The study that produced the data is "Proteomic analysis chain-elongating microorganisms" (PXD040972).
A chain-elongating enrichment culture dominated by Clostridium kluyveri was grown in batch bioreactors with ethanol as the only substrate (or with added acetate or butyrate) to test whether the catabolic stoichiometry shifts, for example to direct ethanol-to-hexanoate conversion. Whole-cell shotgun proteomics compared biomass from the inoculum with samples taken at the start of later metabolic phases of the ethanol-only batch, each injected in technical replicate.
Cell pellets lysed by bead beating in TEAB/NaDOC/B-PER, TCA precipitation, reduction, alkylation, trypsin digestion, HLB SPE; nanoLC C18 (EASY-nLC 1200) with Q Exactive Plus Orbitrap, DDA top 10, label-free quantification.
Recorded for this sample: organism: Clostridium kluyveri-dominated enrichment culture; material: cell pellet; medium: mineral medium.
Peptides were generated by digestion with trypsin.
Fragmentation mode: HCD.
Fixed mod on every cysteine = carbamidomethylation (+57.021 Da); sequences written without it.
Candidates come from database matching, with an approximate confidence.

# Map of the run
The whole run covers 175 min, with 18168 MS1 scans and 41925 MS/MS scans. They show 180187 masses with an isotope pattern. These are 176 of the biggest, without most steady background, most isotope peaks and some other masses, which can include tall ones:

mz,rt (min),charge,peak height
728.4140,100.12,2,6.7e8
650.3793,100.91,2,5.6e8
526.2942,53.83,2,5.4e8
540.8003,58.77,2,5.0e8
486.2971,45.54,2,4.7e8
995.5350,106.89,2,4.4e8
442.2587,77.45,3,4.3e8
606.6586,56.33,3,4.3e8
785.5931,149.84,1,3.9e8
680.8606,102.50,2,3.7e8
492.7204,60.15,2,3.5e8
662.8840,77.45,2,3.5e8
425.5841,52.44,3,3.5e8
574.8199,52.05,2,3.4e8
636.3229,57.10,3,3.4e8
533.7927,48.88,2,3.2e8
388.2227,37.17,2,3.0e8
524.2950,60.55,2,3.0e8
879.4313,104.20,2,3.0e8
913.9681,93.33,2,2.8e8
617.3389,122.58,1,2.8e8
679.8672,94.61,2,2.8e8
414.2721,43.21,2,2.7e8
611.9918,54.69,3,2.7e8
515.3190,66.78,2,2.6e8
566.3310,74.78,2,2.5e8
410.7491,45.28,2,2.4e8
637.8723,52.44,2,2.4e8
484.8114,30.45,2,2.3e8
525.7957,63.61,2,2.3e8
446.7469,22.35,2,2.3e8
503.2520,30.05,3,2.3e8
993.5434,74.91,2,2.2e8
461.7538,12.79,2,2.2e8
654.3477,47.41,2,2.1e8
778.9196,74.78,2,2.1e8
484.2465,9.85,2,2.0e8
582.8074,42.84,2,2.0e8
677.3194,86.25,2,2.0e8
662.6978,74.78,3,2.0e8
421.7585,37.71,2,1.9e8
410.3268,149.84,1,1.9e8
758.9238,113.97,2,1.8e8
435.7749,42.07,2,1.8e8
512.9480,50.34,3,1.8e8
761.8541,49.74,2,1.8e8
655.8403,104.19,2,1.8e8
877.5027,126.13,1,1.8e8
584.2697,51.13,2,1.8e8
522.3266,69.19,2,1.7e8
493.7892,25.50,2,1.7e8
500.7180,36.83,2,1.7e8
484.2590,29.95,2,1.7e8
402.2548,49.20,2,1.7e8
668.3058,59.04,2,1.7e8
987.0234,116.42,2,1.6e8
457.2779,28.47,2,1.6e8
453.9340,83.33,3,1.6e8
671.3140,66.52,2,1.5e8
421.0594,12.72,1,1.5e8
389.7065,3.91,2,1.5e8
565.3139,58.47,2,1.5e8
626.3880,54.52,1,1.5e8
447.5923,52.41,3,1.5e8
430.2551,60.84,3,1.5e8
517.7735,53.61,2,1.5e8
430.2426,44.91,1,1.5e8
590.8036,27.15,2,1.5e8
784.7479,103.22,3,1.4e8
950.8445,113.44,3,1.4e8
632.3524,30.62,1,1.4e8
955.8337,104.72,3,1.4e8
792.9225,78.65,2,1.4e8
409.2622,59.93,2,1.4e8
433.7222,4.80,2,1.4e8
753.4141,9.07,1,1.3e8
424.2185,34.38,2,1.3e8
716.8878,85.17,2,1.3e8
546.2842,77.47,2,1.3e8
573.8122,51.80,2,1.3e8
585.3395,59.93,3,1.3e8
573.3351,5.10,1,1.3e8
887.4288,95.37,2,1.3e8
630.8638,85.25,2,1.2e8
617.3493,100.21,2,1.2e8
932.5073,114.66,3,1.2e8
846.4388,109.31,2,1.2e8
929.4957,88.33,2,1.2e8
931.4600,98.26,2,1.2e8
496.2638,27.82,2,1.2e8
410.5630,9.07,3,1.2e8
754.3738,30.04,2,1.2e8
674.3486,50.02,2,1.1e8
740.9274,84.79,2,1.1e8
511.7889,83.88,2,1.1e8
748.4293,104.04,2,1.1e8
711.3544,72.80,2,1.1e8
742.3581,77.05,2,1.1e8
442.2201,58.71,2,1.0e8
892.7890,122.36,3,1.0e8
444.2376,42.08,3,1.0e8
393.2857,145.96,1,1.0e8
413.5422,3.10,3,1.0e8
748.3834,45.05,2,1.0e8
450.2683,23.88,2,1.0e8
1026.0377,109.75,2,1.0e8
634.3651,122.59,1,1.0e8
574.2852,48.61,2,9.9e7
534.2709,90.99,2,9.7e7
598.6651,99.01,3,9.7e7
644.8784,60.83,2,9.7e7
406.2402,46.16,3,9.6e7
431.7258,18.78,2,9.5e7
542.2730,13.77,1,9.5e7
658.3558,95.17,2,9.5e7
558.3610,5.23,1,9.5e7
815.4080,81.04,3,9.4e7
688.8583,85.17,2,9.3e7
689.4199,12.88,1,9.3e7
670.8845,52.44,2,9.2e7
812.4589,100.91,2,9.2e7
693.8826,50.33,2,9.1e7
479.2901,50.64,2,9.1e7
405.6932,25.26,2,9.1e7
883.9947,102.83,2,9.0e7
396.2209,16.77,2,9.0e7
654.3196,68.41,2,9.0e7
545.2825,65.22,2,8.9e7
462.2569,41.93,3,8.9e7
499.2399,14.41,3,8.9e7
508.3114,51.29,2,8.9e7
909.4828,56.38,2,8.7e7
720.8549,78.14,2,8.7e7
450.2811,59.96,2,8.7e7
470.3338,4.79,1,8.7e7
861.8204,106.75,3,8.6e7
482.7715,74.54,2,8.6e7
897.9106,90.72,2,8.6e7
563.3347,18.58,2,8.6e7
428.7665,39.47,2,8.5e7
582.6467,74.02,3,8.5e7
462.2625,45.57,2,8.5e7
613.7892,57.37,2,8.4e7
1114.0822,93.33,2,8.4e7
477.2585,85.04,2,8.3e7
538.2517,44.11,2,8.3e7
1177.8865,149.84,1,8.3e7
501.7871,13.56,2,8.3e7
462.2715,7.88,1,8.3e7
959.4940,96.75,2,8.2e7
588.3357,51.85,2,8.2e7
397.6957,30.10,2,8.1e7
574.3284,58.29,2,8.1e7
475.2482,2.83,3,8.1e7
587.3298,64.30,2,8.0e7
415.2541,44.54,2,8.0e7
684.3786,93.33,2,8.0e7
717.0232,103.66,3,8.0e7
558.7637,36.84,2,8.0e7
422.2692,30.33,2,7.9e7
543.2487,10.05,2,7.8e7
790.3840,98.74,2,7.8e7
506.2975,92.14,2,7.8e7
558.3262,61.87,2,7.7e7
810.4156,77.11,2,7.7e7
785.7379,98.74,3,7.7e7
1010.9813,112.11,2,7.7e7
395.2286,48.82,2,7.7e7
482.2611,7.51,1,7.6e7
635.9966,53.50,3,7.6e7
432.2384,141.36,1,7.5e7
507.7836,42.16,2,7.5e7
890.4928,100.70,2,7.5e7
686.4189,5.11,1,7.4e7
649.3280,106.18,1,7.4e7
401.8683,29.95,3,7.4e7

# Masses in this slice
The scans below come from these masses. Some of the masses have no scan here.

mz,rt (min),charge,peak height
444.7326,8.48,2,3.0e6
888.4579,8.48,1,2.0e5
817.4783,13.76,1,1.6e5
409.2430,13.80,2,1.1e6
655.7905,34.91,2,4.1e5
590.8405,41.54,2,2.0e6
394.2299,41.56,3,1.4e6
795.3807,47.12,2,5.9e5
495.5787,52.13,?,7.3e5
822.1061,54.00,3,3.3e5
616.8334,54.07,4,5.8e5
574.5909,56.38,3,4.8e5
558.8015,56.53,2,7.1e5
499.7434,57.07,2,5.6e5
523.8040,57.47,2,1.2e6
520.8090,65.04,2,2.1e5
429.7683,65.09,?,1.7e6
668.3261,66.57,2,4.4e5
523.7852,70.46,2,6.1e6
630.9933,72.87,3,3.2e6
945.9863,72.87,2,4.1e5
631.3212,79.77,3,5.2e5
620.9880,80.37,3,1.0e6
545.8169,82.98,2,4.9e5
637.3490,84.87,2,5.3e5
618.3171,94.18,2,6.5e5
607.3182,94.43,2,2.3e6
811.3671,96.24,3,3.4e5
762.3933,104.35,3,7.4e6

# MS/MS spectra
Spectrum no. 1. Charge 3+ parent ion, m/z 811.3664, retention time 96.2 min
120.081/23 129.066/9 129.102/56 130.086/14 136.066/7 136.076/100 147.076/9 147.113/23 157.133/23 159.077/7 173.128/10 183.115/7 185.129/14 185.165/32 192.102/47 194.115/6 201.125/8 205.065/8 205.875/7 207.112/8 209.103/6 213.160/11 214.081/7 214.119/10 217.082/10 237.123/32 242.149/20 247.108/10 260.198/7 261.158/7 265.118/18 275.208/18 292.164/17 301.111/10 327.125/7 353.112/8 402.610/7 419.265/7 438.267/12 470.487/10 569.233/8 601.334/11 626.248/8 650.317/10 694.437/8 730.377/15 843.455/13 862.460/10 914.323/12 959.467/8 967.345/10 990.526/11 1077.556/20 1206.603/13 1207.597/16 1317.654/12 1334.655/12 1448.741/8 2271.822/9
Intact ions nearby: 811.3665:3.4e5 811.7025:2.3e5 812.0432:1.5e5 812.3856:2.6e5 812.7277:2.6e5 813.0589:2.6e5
Fragment ions: 147.11 [y1 +K] | 275.21 [y2 +K] | 438.27 [y3 +Y] | 601.33 [y4 +Y] | 730.38 [y5 +E] | 843.46 [y6 +I] | 990.53 [y7 +F] | 1077.56 [y8 +S] | 1206.60 [y9 +E] | 1334.66 [y10 +Q] | 265.12 [b2 +YT] | 914.32 [b8] | 129.10 [y1-H2O] | 130.09 [y1-NH3] | 247.11 [b2-H2O] | 967.35 [b9-H2O] | 237.12 [a2] | 157.13 [int. AL-CO] | 185.13 [int. AL] | 205.07 [int. GM[Oxidation]] | 217.08 [int. TD] | 242.15 [int. LQ] | 261.16 [int. FI] | 292.16 [int. YK] | 120.08 [Imm-F] | 136.08 [Imm-Y] | 1207.60 [y9+i]
First choice: YTDSQGM[Oxidation]DALQESFIEYYKK (secure)

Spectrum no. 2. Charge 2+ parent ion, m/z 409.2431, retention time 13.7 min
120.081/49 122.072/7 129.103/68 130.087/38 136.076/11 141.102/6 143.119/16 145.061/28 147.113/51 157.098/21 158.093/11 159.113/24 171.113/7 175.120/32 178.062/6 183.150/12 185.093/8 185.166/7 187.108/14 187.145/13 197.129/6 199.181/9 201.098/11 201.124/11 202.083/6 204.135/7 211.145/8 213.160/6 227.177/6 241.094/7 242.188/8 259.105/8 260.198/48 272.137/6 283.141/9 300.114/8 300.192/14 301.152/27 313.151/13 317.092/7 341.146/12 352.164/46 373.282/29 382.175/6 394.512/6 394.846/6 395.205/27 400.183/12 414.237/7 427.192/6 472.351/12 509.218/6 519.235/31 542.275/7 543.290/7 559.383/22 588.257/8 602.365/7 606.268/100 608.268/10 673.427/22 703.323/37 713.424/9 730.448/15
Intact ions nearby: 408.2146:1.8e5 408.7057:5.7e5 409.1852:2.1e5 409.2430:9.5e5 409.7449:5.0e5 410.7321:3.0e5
Fragment ions: 147.11 [y1 +K] | 260.20 [y2 +L] | 373.28 [y3 +I] | 472.35 [y4 +V] | 559.38 [y5 +S] | 673.43 [y6 +N] | 730.45 [y7 +G] | 145.06 [b2 +SG] | 259.11 [b3 +N] | 129.10 [y1-H2O] | 130.09 [y1-NH3] | 242.19 [y2-H2O] | 713.42 [y7-NH3] | 241.09 [b3-H2O] | 427.19 [b5-H2O] | 283.14 [int. NSV-H2O] | 300.19 [int. SVI] | 301.15 [int. NSV] | 414.24 [int. NSVI]
First choice: SGNSVILK (secure)

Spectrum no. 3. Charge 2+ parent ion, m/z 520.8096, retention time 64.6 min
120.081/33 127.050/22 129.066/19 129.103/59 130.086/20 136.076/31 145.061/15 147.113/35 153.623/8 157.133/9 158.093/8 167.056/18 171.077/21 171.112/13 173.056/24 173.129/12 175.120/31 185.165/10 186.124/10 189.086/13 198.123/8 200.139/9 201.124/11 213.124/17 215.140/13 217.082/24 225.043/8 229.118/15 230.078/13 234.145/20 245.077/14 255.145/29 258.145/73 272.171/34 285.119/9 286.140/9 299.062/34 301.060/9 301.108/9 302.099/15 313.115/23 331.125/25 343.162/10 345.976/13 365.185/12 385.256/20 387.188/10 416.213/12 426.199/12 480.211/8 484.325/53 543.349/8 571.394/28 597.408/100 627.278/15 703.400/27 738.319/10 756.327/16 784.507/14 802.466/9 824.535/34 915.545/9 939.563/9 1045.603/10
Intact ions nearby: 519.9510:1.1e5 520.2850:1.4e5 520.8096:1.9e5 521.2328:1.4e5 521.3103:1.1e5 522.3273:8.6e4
Fragment ions: 175.12 [y1 +R] | 272.17 [y2 +P] | 385.26 [y3 +I] | 484.33 [y4 +V] | 597.41 [y5 +I] | 824.54 [y8 +GGI] | 939.56 [y9 +N[Deamidated]] | 217.08 [b2 +TN[Deamidated]] | 331.13 [b4 +GG] | 158.09 [y1-NH3] | 255.15 [y2-NH3] | 313.12 [b4-H2O] | 426.20 [b5-H2O] | 189.09 [a2] | 230.08 [int. N[Deamidated]GG] | 343.16 [int. N[Deamidated]GGI]
First choice: TN[Deamidated]GGIIVIPR (secure)

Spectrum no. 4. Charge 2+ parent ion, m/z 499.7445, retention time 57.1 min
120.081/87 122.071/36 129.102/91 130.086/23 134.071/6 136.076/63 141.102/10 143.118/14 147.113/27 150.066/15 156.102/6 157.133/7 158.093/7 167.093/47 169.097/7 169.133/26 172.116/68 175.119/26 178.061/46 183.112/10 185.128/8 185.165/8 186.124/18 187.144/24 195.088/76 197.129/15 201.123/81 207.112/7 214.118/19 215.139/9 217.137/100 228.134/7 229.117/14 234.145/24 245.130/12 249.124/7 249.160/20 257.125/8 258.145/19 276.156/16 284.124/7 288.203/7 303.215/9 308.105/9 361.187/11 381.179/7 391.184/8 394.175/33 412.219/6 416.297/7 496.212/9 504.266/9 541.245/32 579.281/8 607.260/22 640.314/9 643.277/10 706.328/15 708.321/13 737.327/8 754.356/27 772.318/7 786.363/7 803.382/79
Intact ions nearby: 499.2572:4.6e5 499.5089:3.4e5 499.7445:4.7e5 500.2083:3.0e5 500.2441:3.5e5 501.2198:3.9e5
Fragment ions: 147.11 [y1 +K] | 234.15 [y2 +S] | 394.18 [y3 +C] | 541.25 [y4 +F] | 640.31 [y5 +V] | 754.36 [y6 +N] | 245.13 [b2 +MI] | 129.10 [y1-H2O] | 130.09 [y1-NH3] | 737.33 [y6-NH3] | 217.14 [a2] | 361.19 [int. NVF] | 120.08 [Imm-F]
First choice: MINVFCSK (secure)

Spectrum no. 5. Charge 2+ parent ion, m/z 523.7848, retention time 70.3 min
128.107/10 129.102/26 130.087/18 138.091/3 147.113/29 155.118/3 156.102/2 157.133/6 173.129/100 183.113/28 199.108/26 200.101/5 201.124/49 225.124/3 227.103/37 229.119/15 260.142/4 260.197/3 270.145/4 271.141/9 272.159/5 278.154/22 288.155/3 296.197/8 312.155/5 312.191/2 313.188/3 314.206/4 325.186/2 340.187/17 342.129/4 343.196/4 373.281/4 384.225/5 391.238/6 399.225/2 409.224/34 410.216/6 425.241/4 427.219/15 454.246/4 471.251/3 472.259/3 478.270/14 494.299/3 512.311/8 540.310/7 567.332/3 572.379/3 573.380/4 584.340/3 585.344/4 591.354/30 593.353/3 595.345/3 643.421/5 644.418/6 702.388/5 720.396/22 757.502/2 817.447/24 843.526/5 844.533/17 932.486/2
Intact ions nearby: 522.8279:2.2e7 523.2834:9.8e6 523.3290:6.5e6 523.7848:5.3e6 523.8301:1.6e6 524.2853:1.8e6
Fragment ions: 147.11 [y1 +K] | 278.15 [y2 +M] | 391.24 [y3 +I] | 478.27 [y4 +S] | 591.35 [y5 +L] | 720.40 [y6 +E] | 817.45 [y7 +P] | 409.22 [y7(2+)] | 229.12 [b2 +LD] | 129.10 [y1-H2O] | 130.09 [y1-NH3] | 260.14 [y2-H2O] | 702.39 [y6-H2O] | 201.12 [a2] | 296.20 [int. LSI-H2O] | 314.21 [int. LSI] | 340.19 [int. PEL] | 342.13 [int. DPE] | 427.22 [int. PELS]
First choice: LDPELSIMK picked at isotope +1 (secure)

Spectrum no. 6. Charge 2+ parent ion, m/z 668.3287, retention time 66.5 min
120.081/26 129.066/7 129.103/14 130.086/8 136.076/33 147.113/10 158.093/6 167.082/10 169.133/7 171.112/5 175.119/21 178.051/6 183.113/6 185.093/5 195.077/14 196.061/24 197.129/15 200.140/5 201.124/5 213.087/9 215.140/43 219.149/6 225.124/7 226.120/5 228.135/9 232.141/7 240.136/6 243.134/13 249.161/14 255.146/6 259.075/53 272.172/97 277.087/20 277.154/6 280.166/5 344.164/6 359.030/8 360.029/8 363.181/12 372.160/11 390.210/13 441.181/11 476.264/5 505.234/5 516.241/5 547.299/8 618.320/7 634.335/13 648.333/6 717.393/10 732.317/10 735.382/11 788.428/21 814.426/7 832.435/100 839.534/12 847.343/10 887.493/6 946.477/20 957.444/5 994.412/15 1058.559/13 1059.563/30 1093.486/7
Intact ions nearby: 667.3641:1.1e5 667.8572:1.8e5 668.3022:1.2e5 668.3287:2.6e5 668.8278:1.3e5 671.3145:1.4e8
Fragment ions: 175.12 [y1 +R] | 232.14 [y2 +G] | 363.18 [y3 +M] | 476.26 [y4 +I] | 547.30 [y5 +A] | 634.34 [y6 +S] | 735.38 [y7 +T] | 832.44 [y8 +P] | 946.48 [y9 +N] | 1059.56 [y10 +L] | 277.09 [b2 +EM[Oxidation]] | 158.09 [y1-NH3] | 814.43 [y8-H2O] | 213.09 [b2-CH4SO] | 259.08 [b2-H2O] | 372.16 [b3-H2O]
First choice: EM[Oxidation]LNPTSAIMGR (probable)

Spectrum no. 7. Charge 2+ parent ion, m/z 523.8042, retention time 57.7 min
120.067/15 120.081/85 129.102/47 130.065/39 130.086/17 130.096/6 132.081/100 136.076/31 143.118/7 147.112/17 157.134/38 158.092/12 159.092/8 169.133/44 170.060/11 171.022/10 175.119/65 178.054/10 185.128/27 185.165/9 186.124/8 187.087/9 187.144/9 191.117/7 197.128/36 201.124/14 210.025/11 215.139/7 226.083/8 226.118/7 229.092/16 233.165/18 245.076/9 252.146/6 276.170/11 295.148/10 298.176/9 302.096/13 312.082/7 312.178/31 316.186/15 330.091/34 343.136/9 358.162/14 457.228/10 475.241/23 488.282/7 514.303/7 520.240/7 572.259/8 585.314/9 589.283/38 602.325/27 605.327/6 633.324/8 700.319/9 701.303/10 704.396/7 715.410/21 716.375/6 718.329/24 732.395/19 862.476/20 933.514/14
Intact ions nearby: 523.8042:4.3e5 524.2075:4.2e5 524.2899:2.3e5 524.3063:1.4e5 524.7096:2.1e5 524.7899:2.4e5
Fragment ions: 147.11 [y1 +K] | 488.28 [y4 +NNI] | 602.33 [y5 +N] | 715.41 [y6 +I] | 862.48 [y7 +F] | 933.51 [y8 +A] | 185.13 [b2 +IA] | 129.10 [y1-H2O] | 130.09 [y1-NH3] | 157.13 [a2] | 343.14 [int. NNN] | 120.08 [Imm-F]
First choice: IAFINNNIK (secure)

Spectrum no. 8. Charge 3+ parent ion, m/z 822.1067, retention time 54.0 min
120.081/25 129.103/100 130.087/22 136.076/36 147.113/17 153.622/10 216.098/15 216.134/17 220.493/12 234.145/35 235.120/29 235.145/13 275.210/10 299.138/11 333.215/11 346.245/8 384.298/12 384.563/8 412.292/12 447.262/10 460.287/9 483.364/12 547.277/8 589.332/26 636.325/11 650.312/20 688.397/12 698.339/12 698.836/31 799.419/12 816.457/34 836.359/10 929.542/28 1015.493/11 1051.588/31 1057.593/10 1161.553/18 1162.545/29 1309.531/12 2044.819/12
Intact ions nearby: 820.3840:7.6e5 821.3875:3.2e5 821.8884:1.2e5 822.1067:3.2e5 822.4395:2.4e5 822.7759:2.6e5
Fragment ions: 147.11 [y1 +K] | 275.21 [y2 +K] | 346.25 [y3 +A] | 460.29 [y4 +N] | 589.33 [y5 +E] | 688.40 [y6 +V] | 816.46 [y7 +Q] | 929.54 [y8 +I] | 1057.59 [y9 +Q] | 412.29 [b4] | 129.10 [y1-H2O] | 130.09 [y1-NH3] | 384.30 [a4] | 136.08 [Imm-Y]
First choice: KLGIVYNTSETNSQIQVENAKK (probable)

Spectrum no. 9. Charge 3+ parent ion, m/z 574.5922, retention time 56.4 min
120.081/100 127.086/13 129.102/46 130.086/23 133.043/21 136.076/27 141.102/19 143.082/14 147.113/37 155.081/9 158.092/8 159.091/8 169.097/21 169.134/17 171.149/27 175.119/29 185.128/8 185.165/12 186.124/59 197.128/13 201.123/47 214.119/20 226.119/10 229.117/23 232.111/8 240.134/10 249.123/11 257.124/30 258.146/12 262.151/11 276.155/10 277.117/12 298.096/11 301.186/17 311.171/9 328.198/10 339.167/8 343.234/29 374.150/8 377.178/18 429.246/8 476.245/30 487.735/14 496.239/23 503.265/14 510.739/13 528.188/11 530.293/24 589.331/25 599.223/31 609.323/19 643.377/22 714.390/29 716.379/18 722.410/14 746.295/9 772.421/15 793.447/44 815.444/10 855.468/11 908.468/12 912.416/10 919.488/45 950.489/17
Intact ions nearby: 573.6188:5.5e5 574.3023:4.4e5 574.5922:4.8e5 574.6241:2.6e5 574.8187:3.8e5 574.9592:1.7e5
Fragment ions: 147.11 [y1 +K] | 343.23 [y3 +PV] | 503.27 [y4 +C] | 716.38 [y6 +NV] | 815.44 [y7 +V] | 298.10 [b2 +HC] | 528.19 [b4 +TE] | 599.22 [b5 +A] | 746.30 [b6 +F] | 129.10 [y1-H2O] | 130.09 [y1-NH3] | 374.15 [int. CVN] | 120.08 [Imm-F] | 133.04 [Imm-C(cam)]
First choice: HCTEAFCVNVCPVK picked at isotope +1 (secure)

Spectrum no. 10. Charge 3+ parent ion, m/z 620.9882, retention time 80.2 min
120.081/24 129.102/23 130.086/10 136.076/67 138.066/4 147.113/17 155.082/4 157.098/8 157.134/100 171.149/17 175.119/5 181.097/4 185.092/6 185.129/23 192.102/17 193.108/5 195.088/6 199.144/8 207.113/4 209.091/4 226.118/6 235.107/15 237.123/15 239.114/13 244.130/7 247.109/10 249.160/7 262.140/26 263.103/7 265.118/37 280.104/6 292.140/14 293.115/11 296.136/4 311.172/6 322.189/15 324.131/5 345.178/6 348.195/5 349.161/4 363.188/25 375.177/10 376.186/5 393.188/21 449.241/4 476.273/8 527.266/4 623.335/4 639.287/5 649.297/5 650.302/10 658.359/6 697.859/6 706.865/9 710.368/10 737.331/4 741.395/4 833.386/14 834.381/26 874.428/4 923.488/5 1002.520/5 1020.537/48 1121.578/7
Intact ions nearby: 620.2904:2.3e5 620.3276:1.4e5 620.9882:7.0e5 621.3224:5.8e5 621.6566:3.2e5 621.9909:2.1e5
Fragment ions: 147.11 [y1 +K] | 262.14 [y2 +D] | 363.19 [y3 +T] | 476.27 [y4 +L] | 623.34 [y5 +F] | 710.37 [y6 +S] | 923.49 [y9 +GGV] | 1020.54 [y10 +P] | 1121.58 [y11 +T] | 706.87 [y14(2+) +PGH] | 185.13 [b2 +AI] | 348.20 [b3 +Y] | 449.24 [b4 +T] | 129.10 [y1-H2O] | 130.09 [y1-NH3] | 244.13 [y2-H2O] | 345.18 [y3-H2O] | 1002.52 [y10-H2O] | 697.86 [y14-H2O(2+)] | 157.13 [a2] | 155.08 [int. PG] | 157.10 [int. GV] | 195.09 [int. GH] | 207.11 [int. SF-CO] | 235.11 [int. SF] | 237.12 [int. YT-CO] | 239.11 [int. HT] | 247.11 [int. YT-H2O] | 265.12 [int. YT] | 292.14 [int. PGH] | 296.14 [int. GHT] | 311.17 [int. PGGV] | 393.19 [int. TPGH] | 120.08 [Imm-F] | 136.08 [Imm-Y]
First choice: AIYTPGHTPGGVSFLTDK (secure)

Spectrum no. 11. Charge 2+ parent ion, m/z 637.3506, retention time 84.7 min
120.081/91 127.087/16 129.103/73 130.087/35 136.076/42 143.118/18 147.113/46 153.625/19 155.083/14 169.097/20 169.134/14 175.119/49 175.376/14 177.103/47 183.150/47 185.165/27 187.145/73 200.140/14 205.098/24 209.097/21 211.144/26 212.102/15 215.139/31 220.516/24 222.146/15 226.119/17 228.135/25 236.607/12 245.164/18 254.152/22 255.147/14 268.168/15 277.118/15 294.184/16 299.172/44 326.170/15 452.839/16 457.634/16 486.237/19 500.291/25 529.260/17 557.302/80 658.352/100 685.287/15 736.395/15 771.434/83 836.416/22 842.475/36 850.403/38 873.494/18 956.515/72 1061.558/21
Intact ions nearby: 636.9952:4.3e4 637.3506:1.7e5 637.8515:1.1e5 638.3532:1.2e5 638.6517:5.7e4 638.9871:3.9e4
Fragment ions: 175.12 [y1 +R] | 500.29 [y4 +PVE] | 557.30 [y5 +G] | 658.35 [y6 +T] | 771.43 [y7 +L] | 842.48 [y8 +A] | 956.52 [y9 +N] | 205.10 [b2 +GF] | 486.24 [b5-NH3] | 177.10 [a2] | 254.15 [int. GPV] | 299.17 [int. INA] | 326.17 [int. PVE] | 120.08 [Imm-F]
First choice: GFINALTGPVER (secure)

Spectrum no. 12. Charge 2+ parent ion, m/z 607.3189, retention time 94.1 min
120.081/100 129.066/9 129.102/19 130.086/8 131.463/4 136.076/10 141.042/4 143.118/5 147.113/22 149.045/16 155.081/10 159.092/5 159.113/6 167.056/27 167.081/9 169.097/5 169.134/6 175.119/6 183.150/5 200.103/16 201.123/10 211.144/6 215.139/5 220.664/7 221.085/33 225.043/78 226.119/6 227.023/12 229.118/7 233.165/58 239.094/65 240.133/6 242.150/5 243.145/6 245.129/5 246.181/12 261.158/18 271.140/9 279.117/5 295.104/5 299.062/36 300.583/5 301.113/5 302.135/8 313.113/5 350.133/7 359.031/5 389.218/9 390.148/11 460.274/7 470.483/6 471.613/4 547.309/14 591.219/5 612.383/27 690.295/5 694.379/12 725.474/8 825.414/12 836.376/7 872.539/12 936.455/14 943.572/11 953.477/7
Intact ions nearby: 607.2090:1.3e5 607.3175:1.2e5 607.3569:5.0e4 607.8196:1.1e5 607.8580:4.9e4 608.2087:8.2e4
Fragment ions: 147.11 [y1 +K] | 246.18 [y2 +V] | 460.27 [y4 +DV] | 547.31 [y5 +S] | 694.38 [y6 +F] | 825.41 [y7 +M] | 953.48 [y8 +Q] | 261.16 [b2 +FI] | 389.22 [b3 +Q] | 129.10 [y1-H2O] | 130.09 [y1-NH3] | 936.46 [y8-NH3] | 243.15 [b2-H2O] | 233.17 [a2] | 302.14 [int. SDV] | 350.13 [int. FSD] | 120.08 [Imm-F]
First choice: FIQMFSDVVK (secure)

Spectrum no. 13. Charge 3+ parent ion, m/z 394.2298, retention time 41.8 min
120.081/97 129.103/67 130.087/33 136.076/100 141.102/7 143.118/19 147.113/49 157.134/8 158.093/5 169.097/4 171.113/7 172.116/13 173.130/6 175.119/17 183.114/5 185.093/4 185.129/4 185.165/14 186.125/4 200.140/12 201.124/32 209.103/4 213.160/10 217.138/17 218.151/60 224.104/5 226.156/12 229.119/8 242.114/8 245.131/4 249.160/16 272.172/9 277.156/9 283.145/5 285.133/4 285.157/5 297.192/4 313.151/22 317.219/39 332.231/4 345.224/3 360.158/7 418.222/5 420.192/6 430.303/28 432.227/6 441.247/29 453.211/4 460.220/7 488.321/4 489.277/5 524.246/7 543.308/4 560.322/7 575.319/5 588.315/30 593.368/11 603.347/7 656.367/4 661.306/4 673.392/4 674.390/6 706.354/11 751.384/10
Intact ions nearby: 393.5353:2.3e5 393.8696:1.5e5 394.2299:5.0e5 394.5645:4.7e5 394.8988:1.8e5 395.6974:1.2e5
Fragment ions: 147.11 [y1 +K] | 218.15 [y2 +A] | 317.22 [y3 +V] | 430.30 [y4 +I] | 593.37 [y5 +Y] | 226.16 [b2 +KP] | 441.25 [b5 +SGA] | 588.32 [b6 +F] | 751.38 [b7 +Y] | 129.10 [y1-H2O] | 130.09 [y1-NH3] | 200.14 [y2-H2O] | 201.12 [y2-NH3] | 560.32 [a6] | 143.12 [int. VA-CO] | 171.11 [int. VA] | 185.09 [int. PS] | 185.17 [int. IV-CO] | 213.16 [int. IV] | 224.10 [int. PSG-H2O] | 242.11 [int. PSG] | 249.16 [int. YI-CO] | 277.16 [int. YI] | 313.15 [int. PSGA] | 460.22 [int. PSGAF] | 120.08 [Imm-F] | 136.08 [Imm-Y]
First choice: KPSGAFYIVAK (secure)

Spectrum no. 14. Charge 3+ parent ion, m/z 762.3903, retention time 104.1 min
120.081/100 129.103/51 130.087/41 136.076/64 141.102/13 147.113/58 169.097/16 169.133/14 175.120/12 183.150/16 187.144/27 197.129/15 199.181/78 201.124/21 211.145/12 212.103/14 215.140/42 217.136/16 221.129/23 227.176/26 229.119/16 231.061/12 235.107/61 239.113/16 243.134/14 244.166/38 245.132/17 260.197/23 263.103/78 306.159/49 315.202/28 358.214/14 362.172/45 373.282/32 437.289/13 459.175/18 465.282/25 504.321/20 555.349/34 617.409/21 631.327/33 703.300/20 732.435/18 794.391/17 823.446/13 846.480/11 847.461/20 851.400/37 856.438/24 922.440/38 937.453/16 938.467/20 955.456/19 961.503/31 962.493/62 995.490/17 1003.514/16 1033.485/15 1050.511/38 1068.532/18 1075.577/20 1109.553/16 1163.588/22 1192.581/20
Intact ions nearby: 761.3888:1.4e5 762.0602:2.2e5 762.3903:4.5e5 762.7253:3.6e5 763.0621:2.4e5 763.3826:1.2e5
Fragment ions: 147.11 [y1 +K] | 244.17 [y2 +P] | 555.35 [y5 +PTL] | 856.44 [y8 +N[Deamidated]AD] | 1003.51 [y9 +F] | 955.46 [b8] | 1068.53 [b9 +L] | 129.10 [y1-H2O] | 130.09 [y1-NH3] | 211.15 [b2-NH3] | 937.45 [b8-H2O] | 120.08 [Imm-F] | 136.08 [Imm-Y]
First choice: KVNEGYYTLITFN[Deamidated]ADPTLPK (favoured)

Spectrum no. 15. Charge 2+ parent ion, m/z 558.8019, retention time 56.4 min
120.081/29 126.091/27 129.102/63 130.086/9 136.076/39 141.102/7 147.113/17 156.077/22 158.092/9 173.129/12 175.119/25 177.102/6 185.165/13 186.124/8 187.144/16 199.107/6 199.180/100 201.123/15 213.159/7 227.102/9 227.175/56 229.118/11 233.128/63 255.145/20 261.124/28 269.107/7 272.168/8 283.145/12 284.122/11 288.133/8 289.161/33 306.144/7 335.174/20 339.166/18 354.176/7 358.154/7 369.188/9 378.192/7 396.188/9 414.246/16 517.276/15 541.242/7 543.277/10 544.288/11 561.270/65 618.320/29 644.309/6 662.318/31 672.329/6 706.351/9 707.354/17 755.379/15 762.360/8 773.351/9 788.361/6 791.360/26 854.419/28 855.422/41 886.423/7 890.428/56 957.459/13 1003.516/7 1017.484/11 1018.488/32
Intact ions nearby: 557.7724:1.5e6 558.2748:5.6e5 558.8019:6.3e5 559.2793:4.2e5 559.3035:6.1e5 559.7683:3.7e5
Fragment ions: 147.11 [y1 +K] | 335.17 [y3 +GM] | 561.27 [y5 +PE] | 662.32 [y6 +T] | 791.36 [y7 +E] | 396.19 [y7(2+)] | 890.43 [y8 +V] | 1003.52 [y9 +L] | 227.18 [b2 +LL] | 129.10 [y1-H2O] | 130.09 [y1-NH3] | 261.12 [y2-NH3] | 644.31 [y6-H2O] | 773.35 [y7-H2O] | 199.18 [a2] | 284.12 [int. PEG]
First choice: LLVETPEGMK (secure)

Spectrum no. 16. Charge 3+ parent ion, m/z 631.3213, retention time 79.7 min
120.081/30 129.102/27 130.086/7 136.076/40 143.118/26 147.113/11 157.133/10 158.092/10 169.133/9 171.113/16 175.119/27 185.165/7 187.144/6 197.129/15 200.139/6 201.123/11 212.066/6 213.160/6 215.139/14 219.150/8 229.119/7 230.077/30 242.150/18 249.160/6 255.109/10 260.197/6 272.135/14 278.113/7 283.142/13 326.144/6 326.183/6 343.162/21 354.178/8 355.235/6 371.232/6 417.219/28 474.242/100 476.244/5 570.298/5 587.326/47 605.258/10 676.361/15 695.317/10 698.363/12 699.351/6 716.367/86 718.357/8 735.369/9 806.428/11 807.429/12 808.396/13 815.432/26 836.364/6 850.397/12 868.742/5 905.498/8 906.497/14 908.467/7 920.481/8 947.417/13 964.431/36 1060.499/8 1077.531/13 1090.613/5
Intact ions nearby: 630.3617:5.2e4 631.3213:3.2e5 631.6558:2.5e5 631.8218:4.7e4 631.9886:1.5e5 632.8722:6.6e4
Fragment ions: 175.12 [y1 +R] | 417.22 [y4 +GAN] | 474.24 [y5 +G] | 587.33 [y6 +L] | 716.37 [y7 +E] | 815.43 [y8 +V] | 230.08 [b2 +N[Deamidated]N] | 343.16 [b3 +L] | 850.40 [b7] | 964.43 [b8 +N] | 1077.53 [b9 +L] | 158.09 [y1-NH3] | 272.14 [y2-NH3] | 570.30 [y6-NH3] | 698.36 [y7-H2O] | 699.35 [y7-NH3] | 212.07 [b2-H2O] | 947.42 [b8-NH3] | 1060.50 [b9-NH3] | 143.12 [int. LG-CO] | 171.11 [int. LG] | 185.17 [int. LV-CO] | 201.12 [int. VE-CO] | 213.16 [int. LV] | 229.12 [int. VE] | 278.11 [int. YN] | 136.08 [Imm-Y]
First choice: N[Deamidated]NLKTDYNLVELGGANR (uncertain); or NN[Deamidated]LKTDYNLVELGGANR (uncertain)

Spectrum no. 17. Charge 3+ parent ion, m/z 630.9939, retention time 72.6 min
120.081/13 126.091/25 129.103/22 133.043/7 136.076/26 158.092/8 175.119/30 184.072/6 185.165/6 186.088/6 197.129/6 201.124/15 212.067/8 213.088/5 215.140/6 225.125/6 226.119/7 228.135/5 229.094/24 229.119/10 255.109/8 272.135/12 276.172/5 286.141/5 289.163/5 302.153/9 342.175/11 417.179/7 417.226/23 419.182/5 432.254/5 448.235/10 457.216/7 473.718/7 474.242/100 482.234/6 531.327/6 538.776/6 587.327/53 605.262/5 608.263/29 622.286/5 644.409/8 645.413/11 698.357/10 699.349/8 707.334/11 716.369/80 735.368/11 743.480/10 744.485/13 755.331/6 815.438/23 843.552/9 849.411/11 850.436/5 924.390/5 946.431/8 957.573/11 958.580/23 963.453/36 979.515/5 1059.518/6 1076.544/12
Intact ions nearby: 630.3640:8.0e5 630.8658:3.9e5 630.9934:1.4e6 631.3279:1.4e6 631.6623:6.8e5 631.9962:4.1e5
Fragment ions: 175.12 [y1 +R] | 289.16 [y2 +N] | 474.24 [y5 +GGA] | 587.33 [y6 +L] | 716.37 [y7 +E] | 815.44 [y8 +V] | 229.09 [b2 +NN] | 342.18 [b3 +L] | 849.41 [b7] | 963.45 [b8 +N] | 482.23 [b8(2+)] | 1076.54 [b9 +L] | 538.78 [b9(2+)] | 158.09 [y1-NH3] | 272.14 [y2-NH3] | 457.22 [y5-NH3] | 698.36 [y7-H2O] | 699.35 [y7-NH3] | 212.07 [b2-NH3] | 946.43 [b8-NH3] | 473.72 [b8-NH3(2+)] | 1059.52 [b9-NH3] | 186.09 [int. AN] | 201.12 [int. VE-CO] | 228.14 [int. NL] | 229.12 [int. VE] | 136.08 [Imm-Y]
First choice: NNLKTDYNLVELGGANR (secure)

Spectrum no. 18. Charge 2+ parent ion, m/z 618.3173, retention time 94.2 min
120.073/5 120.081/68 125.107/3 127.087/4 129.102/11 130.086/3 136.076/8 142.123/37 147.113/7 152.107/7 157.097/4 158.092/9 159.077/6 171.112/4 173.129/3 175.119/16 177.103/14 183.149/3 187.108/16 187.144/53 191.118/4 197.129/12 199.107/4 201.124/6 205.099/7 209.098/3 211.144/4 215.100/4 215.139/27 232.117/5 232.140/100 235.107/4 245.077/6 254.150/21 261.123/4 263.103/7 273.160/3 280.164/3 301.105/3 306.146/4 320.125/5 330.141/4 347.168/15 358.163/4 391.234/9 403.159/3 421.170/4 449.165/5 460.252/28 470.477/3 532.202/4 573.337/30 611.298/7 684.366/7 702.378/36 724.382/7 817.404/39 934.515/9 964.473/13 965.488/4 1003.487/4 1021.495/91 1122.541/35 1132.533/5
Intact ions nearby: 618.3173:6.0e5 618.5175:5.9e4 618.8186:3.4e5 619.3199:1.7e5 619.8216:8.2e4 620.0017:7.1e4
Fragment ions: 175.12 [y1 +R] | 232.14 [y2 +G] | 347.17 [y3 +D] | 460.25 [y4 +L] | 573.34 [y5 +I] | 702.38 [y6 +E] | 817.40 [y7 +D] | 964.47 [y8 +F] | 1021.50 [y9 +G] | 1122.54 [y10 +T] | 215.14 [b2 +IT] | 158.09 [y1-NH3] | 330.14 [y3-NH3] | 684.37 [y6-H2O] | 1003.49 [y9-H2O] | 197.13 [b2-H2O] | 254.15 [b3-H2O] | 187.14 [a2] | 159.08 [int. TG] | 177.10 [int. GF-CO] | 205.10 [int. GF] | 235.11 [int. FD-CO] | 245.08 [int. DE] | 263.10 [int. FD] | 306.15 [int. TGF] | 320.13 [int. GFD] | 358.16 [int. DEI] | 421.17 [int. TGFD] | 449.17 [int. GFDE] | 120.08 [Imm-F]
First choice: ITGFDEILDGR (secure)

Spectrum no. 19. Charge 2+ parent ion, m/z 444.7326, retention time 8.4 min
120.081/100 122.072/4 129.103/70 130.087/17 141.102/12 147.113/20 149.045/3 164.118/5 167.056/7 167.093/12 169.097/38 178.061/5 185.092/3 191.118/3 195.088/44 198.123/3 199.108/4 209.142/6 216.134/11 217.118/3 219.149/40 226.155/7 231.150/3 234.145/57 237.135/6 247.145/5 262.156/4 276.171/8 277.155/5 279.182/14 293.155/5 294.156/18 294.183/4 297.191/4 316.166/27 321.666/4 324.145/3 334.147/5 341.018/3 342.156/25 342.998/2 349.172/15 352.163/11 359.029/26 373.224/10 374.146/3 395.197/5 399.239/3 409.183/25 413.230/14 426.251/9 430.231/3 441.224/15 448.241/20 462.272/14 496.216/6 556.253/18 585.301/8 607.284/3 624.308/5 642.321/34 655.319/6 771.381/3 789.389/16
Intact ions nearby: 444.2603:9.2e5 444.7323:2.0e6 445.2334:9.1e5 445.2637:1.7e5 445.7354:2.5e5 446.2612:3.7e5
Fragment ions: 147.11 [y1 +K] | 234.15 [y2 +S] | 349.17 [y3 +D] | 448.24 [y4 +V] | 585.30 [y5 +H] | 293.16 [y5(2+)] | 642.32 [y6 +G] | 321.67 [y6(2+)] | 789.39 [y7 +F] | 395.20 [y7(2+)] | 247.15 [b2 +VF] | 441.22 [b4 +GH] | 655.32 [b6 +VD] | 129.10 [y1-H2O] | 130.09 [y1-NH3] | 216.13 [y2-H2O] | 217.12 [y2-NH3] | 430.23 [y4-H2O] | 624.31 [y6-H2O] | 771.38 [y7-H2O] | 219.15 [a2] | 276.17 [a3] | 413.23 [a4] | 167.09 [int. GH-CO] | 195.09 [int. GH] | 209.14 [int. HV-CO] | 237.14 [int. HV] | 294.16 [int. GHV] | 342.16 [int. FGH] | 352.16 [int. HVD] | 409.18 [int. GHVD] | 120.08 [Imm-F]
First choice: VFGHVDSK (secure)

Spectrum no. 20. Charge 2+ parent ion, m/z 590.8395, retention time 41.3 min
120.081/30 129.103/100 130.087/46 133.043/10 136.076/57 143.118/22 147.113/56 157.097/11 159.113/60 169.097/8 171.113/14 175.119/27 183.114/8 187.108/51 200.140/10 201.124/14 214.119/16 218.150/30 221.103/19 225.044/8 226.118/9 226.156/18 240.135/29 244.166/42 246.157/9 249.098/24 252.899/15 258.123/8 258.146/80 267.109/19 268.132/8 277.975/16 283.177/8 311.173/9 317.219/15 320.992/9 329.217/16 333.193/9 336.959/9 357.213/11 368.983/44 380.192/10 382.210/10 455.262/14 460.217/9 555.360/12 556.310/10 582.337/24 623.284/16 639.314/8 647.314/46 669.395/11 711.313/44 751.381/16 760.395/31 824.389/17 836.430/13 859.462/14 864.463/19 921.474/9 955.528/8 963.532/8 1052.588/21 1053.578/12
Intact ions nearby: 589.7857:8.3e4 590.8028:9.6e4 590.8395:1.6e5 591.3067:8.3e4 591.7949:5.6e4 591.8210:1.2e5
The same neutral mass as scan 13, in a different charge state and at about the same time. The peaks in common include that scan's b2, b7, y1, y2 and y3.
Fragment ions: 147.11 [y1 +K] | 218.15 [y2 +A] | 317.22 [y3 +V] | 955.53 [y9] | 1052.59 [y10 +P] | 226.16 [b2 +KP] | 751.38 [b7] | 864.46 [b8 +I] | 963.53 [b9 +V] | 129.10 [y1-H2O] | 130.09 [y1-NH3] | 200.14 [y2-H2O] | 201.12 [y2-NH3] | 460.22 [int. PSGAF] | 623.28 [int. PSGAFY] | 120.08 [Imm-F] | 136.08 [Imm-Y]
First choice: KPSGAFYIVAK (secure)

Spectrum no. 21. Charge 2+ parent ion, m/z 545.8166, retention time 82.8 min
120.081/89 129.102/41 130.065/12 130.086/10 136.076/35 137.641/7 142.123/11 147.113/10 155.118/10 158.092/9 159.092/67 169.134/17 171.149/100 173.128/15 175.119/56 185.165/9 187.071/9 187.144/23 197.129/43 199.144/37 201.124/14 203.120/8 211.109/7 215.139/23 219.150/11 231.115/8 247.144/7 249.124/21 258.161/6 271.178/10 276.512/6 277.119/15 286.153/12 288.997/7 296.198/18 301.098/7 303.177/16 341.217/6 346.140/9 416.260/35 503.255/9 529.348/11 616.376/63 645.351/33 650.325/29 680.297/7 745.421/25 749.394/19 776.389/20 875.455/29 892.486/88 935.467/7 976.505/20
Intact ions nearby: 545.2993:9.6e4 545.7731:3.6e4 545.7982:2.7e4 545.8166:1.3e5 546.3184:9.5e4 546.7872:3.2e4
Fragment ions: 175.12 [y1 +R] | 416.26 [y4 +GAL] | 529.35 [y5 +L] | 616.38 [y6 +S] | 745.42 [y7 +E] | 892.49 [y8 +F] | 199.14 [b2 +VV] | 158.09 [y1-NH3] | 271.18 [y2-NH3] | 875.46 [y8-NH3] | 171.15 [a2] | 173.13 [int. SL-CO] | 201.12 [int. SL] | 219.15 [int. VF-CO] | 247.14 [int. VF] | 249.12 [int. FE-CO] | 277.12 [int. FE] | 120.08 [Imm-F]
First choice: VVFESLGALR (secure)

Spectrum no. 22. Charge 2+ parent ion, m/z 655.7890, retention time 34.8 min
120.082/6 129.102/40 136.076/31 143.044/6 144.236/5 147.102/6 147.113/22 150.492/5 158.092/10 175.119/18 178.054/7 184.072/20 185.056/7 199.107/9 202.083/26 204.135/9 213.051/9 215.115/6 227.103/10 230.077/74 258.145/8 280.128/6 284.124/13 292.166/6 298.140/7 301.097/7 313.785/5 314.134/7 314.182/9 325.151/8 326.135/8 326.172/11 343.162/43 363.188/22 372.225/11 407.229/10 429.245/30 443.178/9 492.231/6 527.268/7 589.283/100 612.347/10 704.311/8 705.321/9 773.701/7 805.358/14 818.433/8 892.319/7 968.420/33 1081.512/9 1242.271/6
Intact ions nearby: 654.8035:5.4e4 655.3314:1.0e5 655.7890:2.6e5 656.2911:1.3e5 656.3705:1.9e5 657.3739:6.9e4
Fragment ions: 147.11 [y1 +K] | 363.19 [y3 +SE] | 492.23 [y4 +E] | 589.28 [y5 +P] | 704.31 [y6 +D] | 805.36 [y7 +T] | 968.42 [y8 +Y] | 1081.51 [y9 +I] | 230.08 [b2 +ND] | 343.16 [b3 +I] | 129.10 [y1-H2O] | 258.15 [y2-H2O] | 213.05 [b2-NH3] | 325.15 [b3-H2O] | 326.14 [b3-NH3] | 202.08 [a2] | 199.11 [int. PE-CO] | 227.10 [int. PE] | 314.13 [int. TDP] | 443.18 [int. TDPE] | 136.08 [Imm-Y]
First choice: NDIYTDPESEK (secure)

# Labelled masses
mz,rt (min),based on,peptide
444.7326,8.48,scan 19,VFGHVDSK
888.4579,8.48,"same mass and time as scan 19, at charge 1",VFGHVDSK
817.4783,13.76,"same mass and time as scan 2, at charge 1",SGNSVILK
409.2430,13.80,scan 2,SGNSVILK
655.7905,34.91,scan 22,NDIYTDPESEK
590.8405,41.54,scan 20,KPSGAFYIVAK
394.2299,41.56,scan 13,KPSGAFYIVAK
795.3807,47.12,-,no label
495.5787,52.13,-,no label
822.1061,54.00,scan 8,KLGIVYNTSETNSQIQVENAKK
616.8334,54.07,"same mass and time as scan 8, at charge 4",KLGIVYNTSETNSQIQVENAKK
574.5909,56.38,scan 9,HCTEAFCVNVCPVK picked at isotope +1
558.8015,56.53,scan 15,LLVETPEGMK
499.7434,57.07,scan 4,MINVFCSK
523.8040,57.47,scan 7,IAFINNNIK
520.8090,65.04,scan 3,TN[Deamidated]GGIIVIPR
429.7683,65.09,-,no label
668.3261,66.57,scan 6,EM[Oxidation]LNPTSAIMGR
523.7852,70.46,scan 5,LDPELSIMK picked at isotope +1
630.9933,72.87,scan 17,NNLKTDYNLVELGGANR
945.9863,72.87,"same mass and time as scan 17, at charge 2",NNLKTDYNLVELGGANR
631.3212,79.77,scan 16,N[Deamidated]NLKTDYNLVELGGANR (site uncertain)
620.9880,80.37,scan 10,AIYTPGHTPGGVSFLTDK
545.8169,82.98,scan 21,VVFESLGALR
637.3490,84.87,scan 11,GFINALTGPVER
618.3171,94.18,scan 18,ITGFDEILDGR
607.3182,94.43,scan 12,FIQMFSDVVK
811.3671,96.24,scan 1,YTDSQGM[Oxidation]DALQESFIEYYKK
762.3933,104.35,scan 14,KVNEGYYTLITFN[Deamidated]ADPTLPK (uncertain)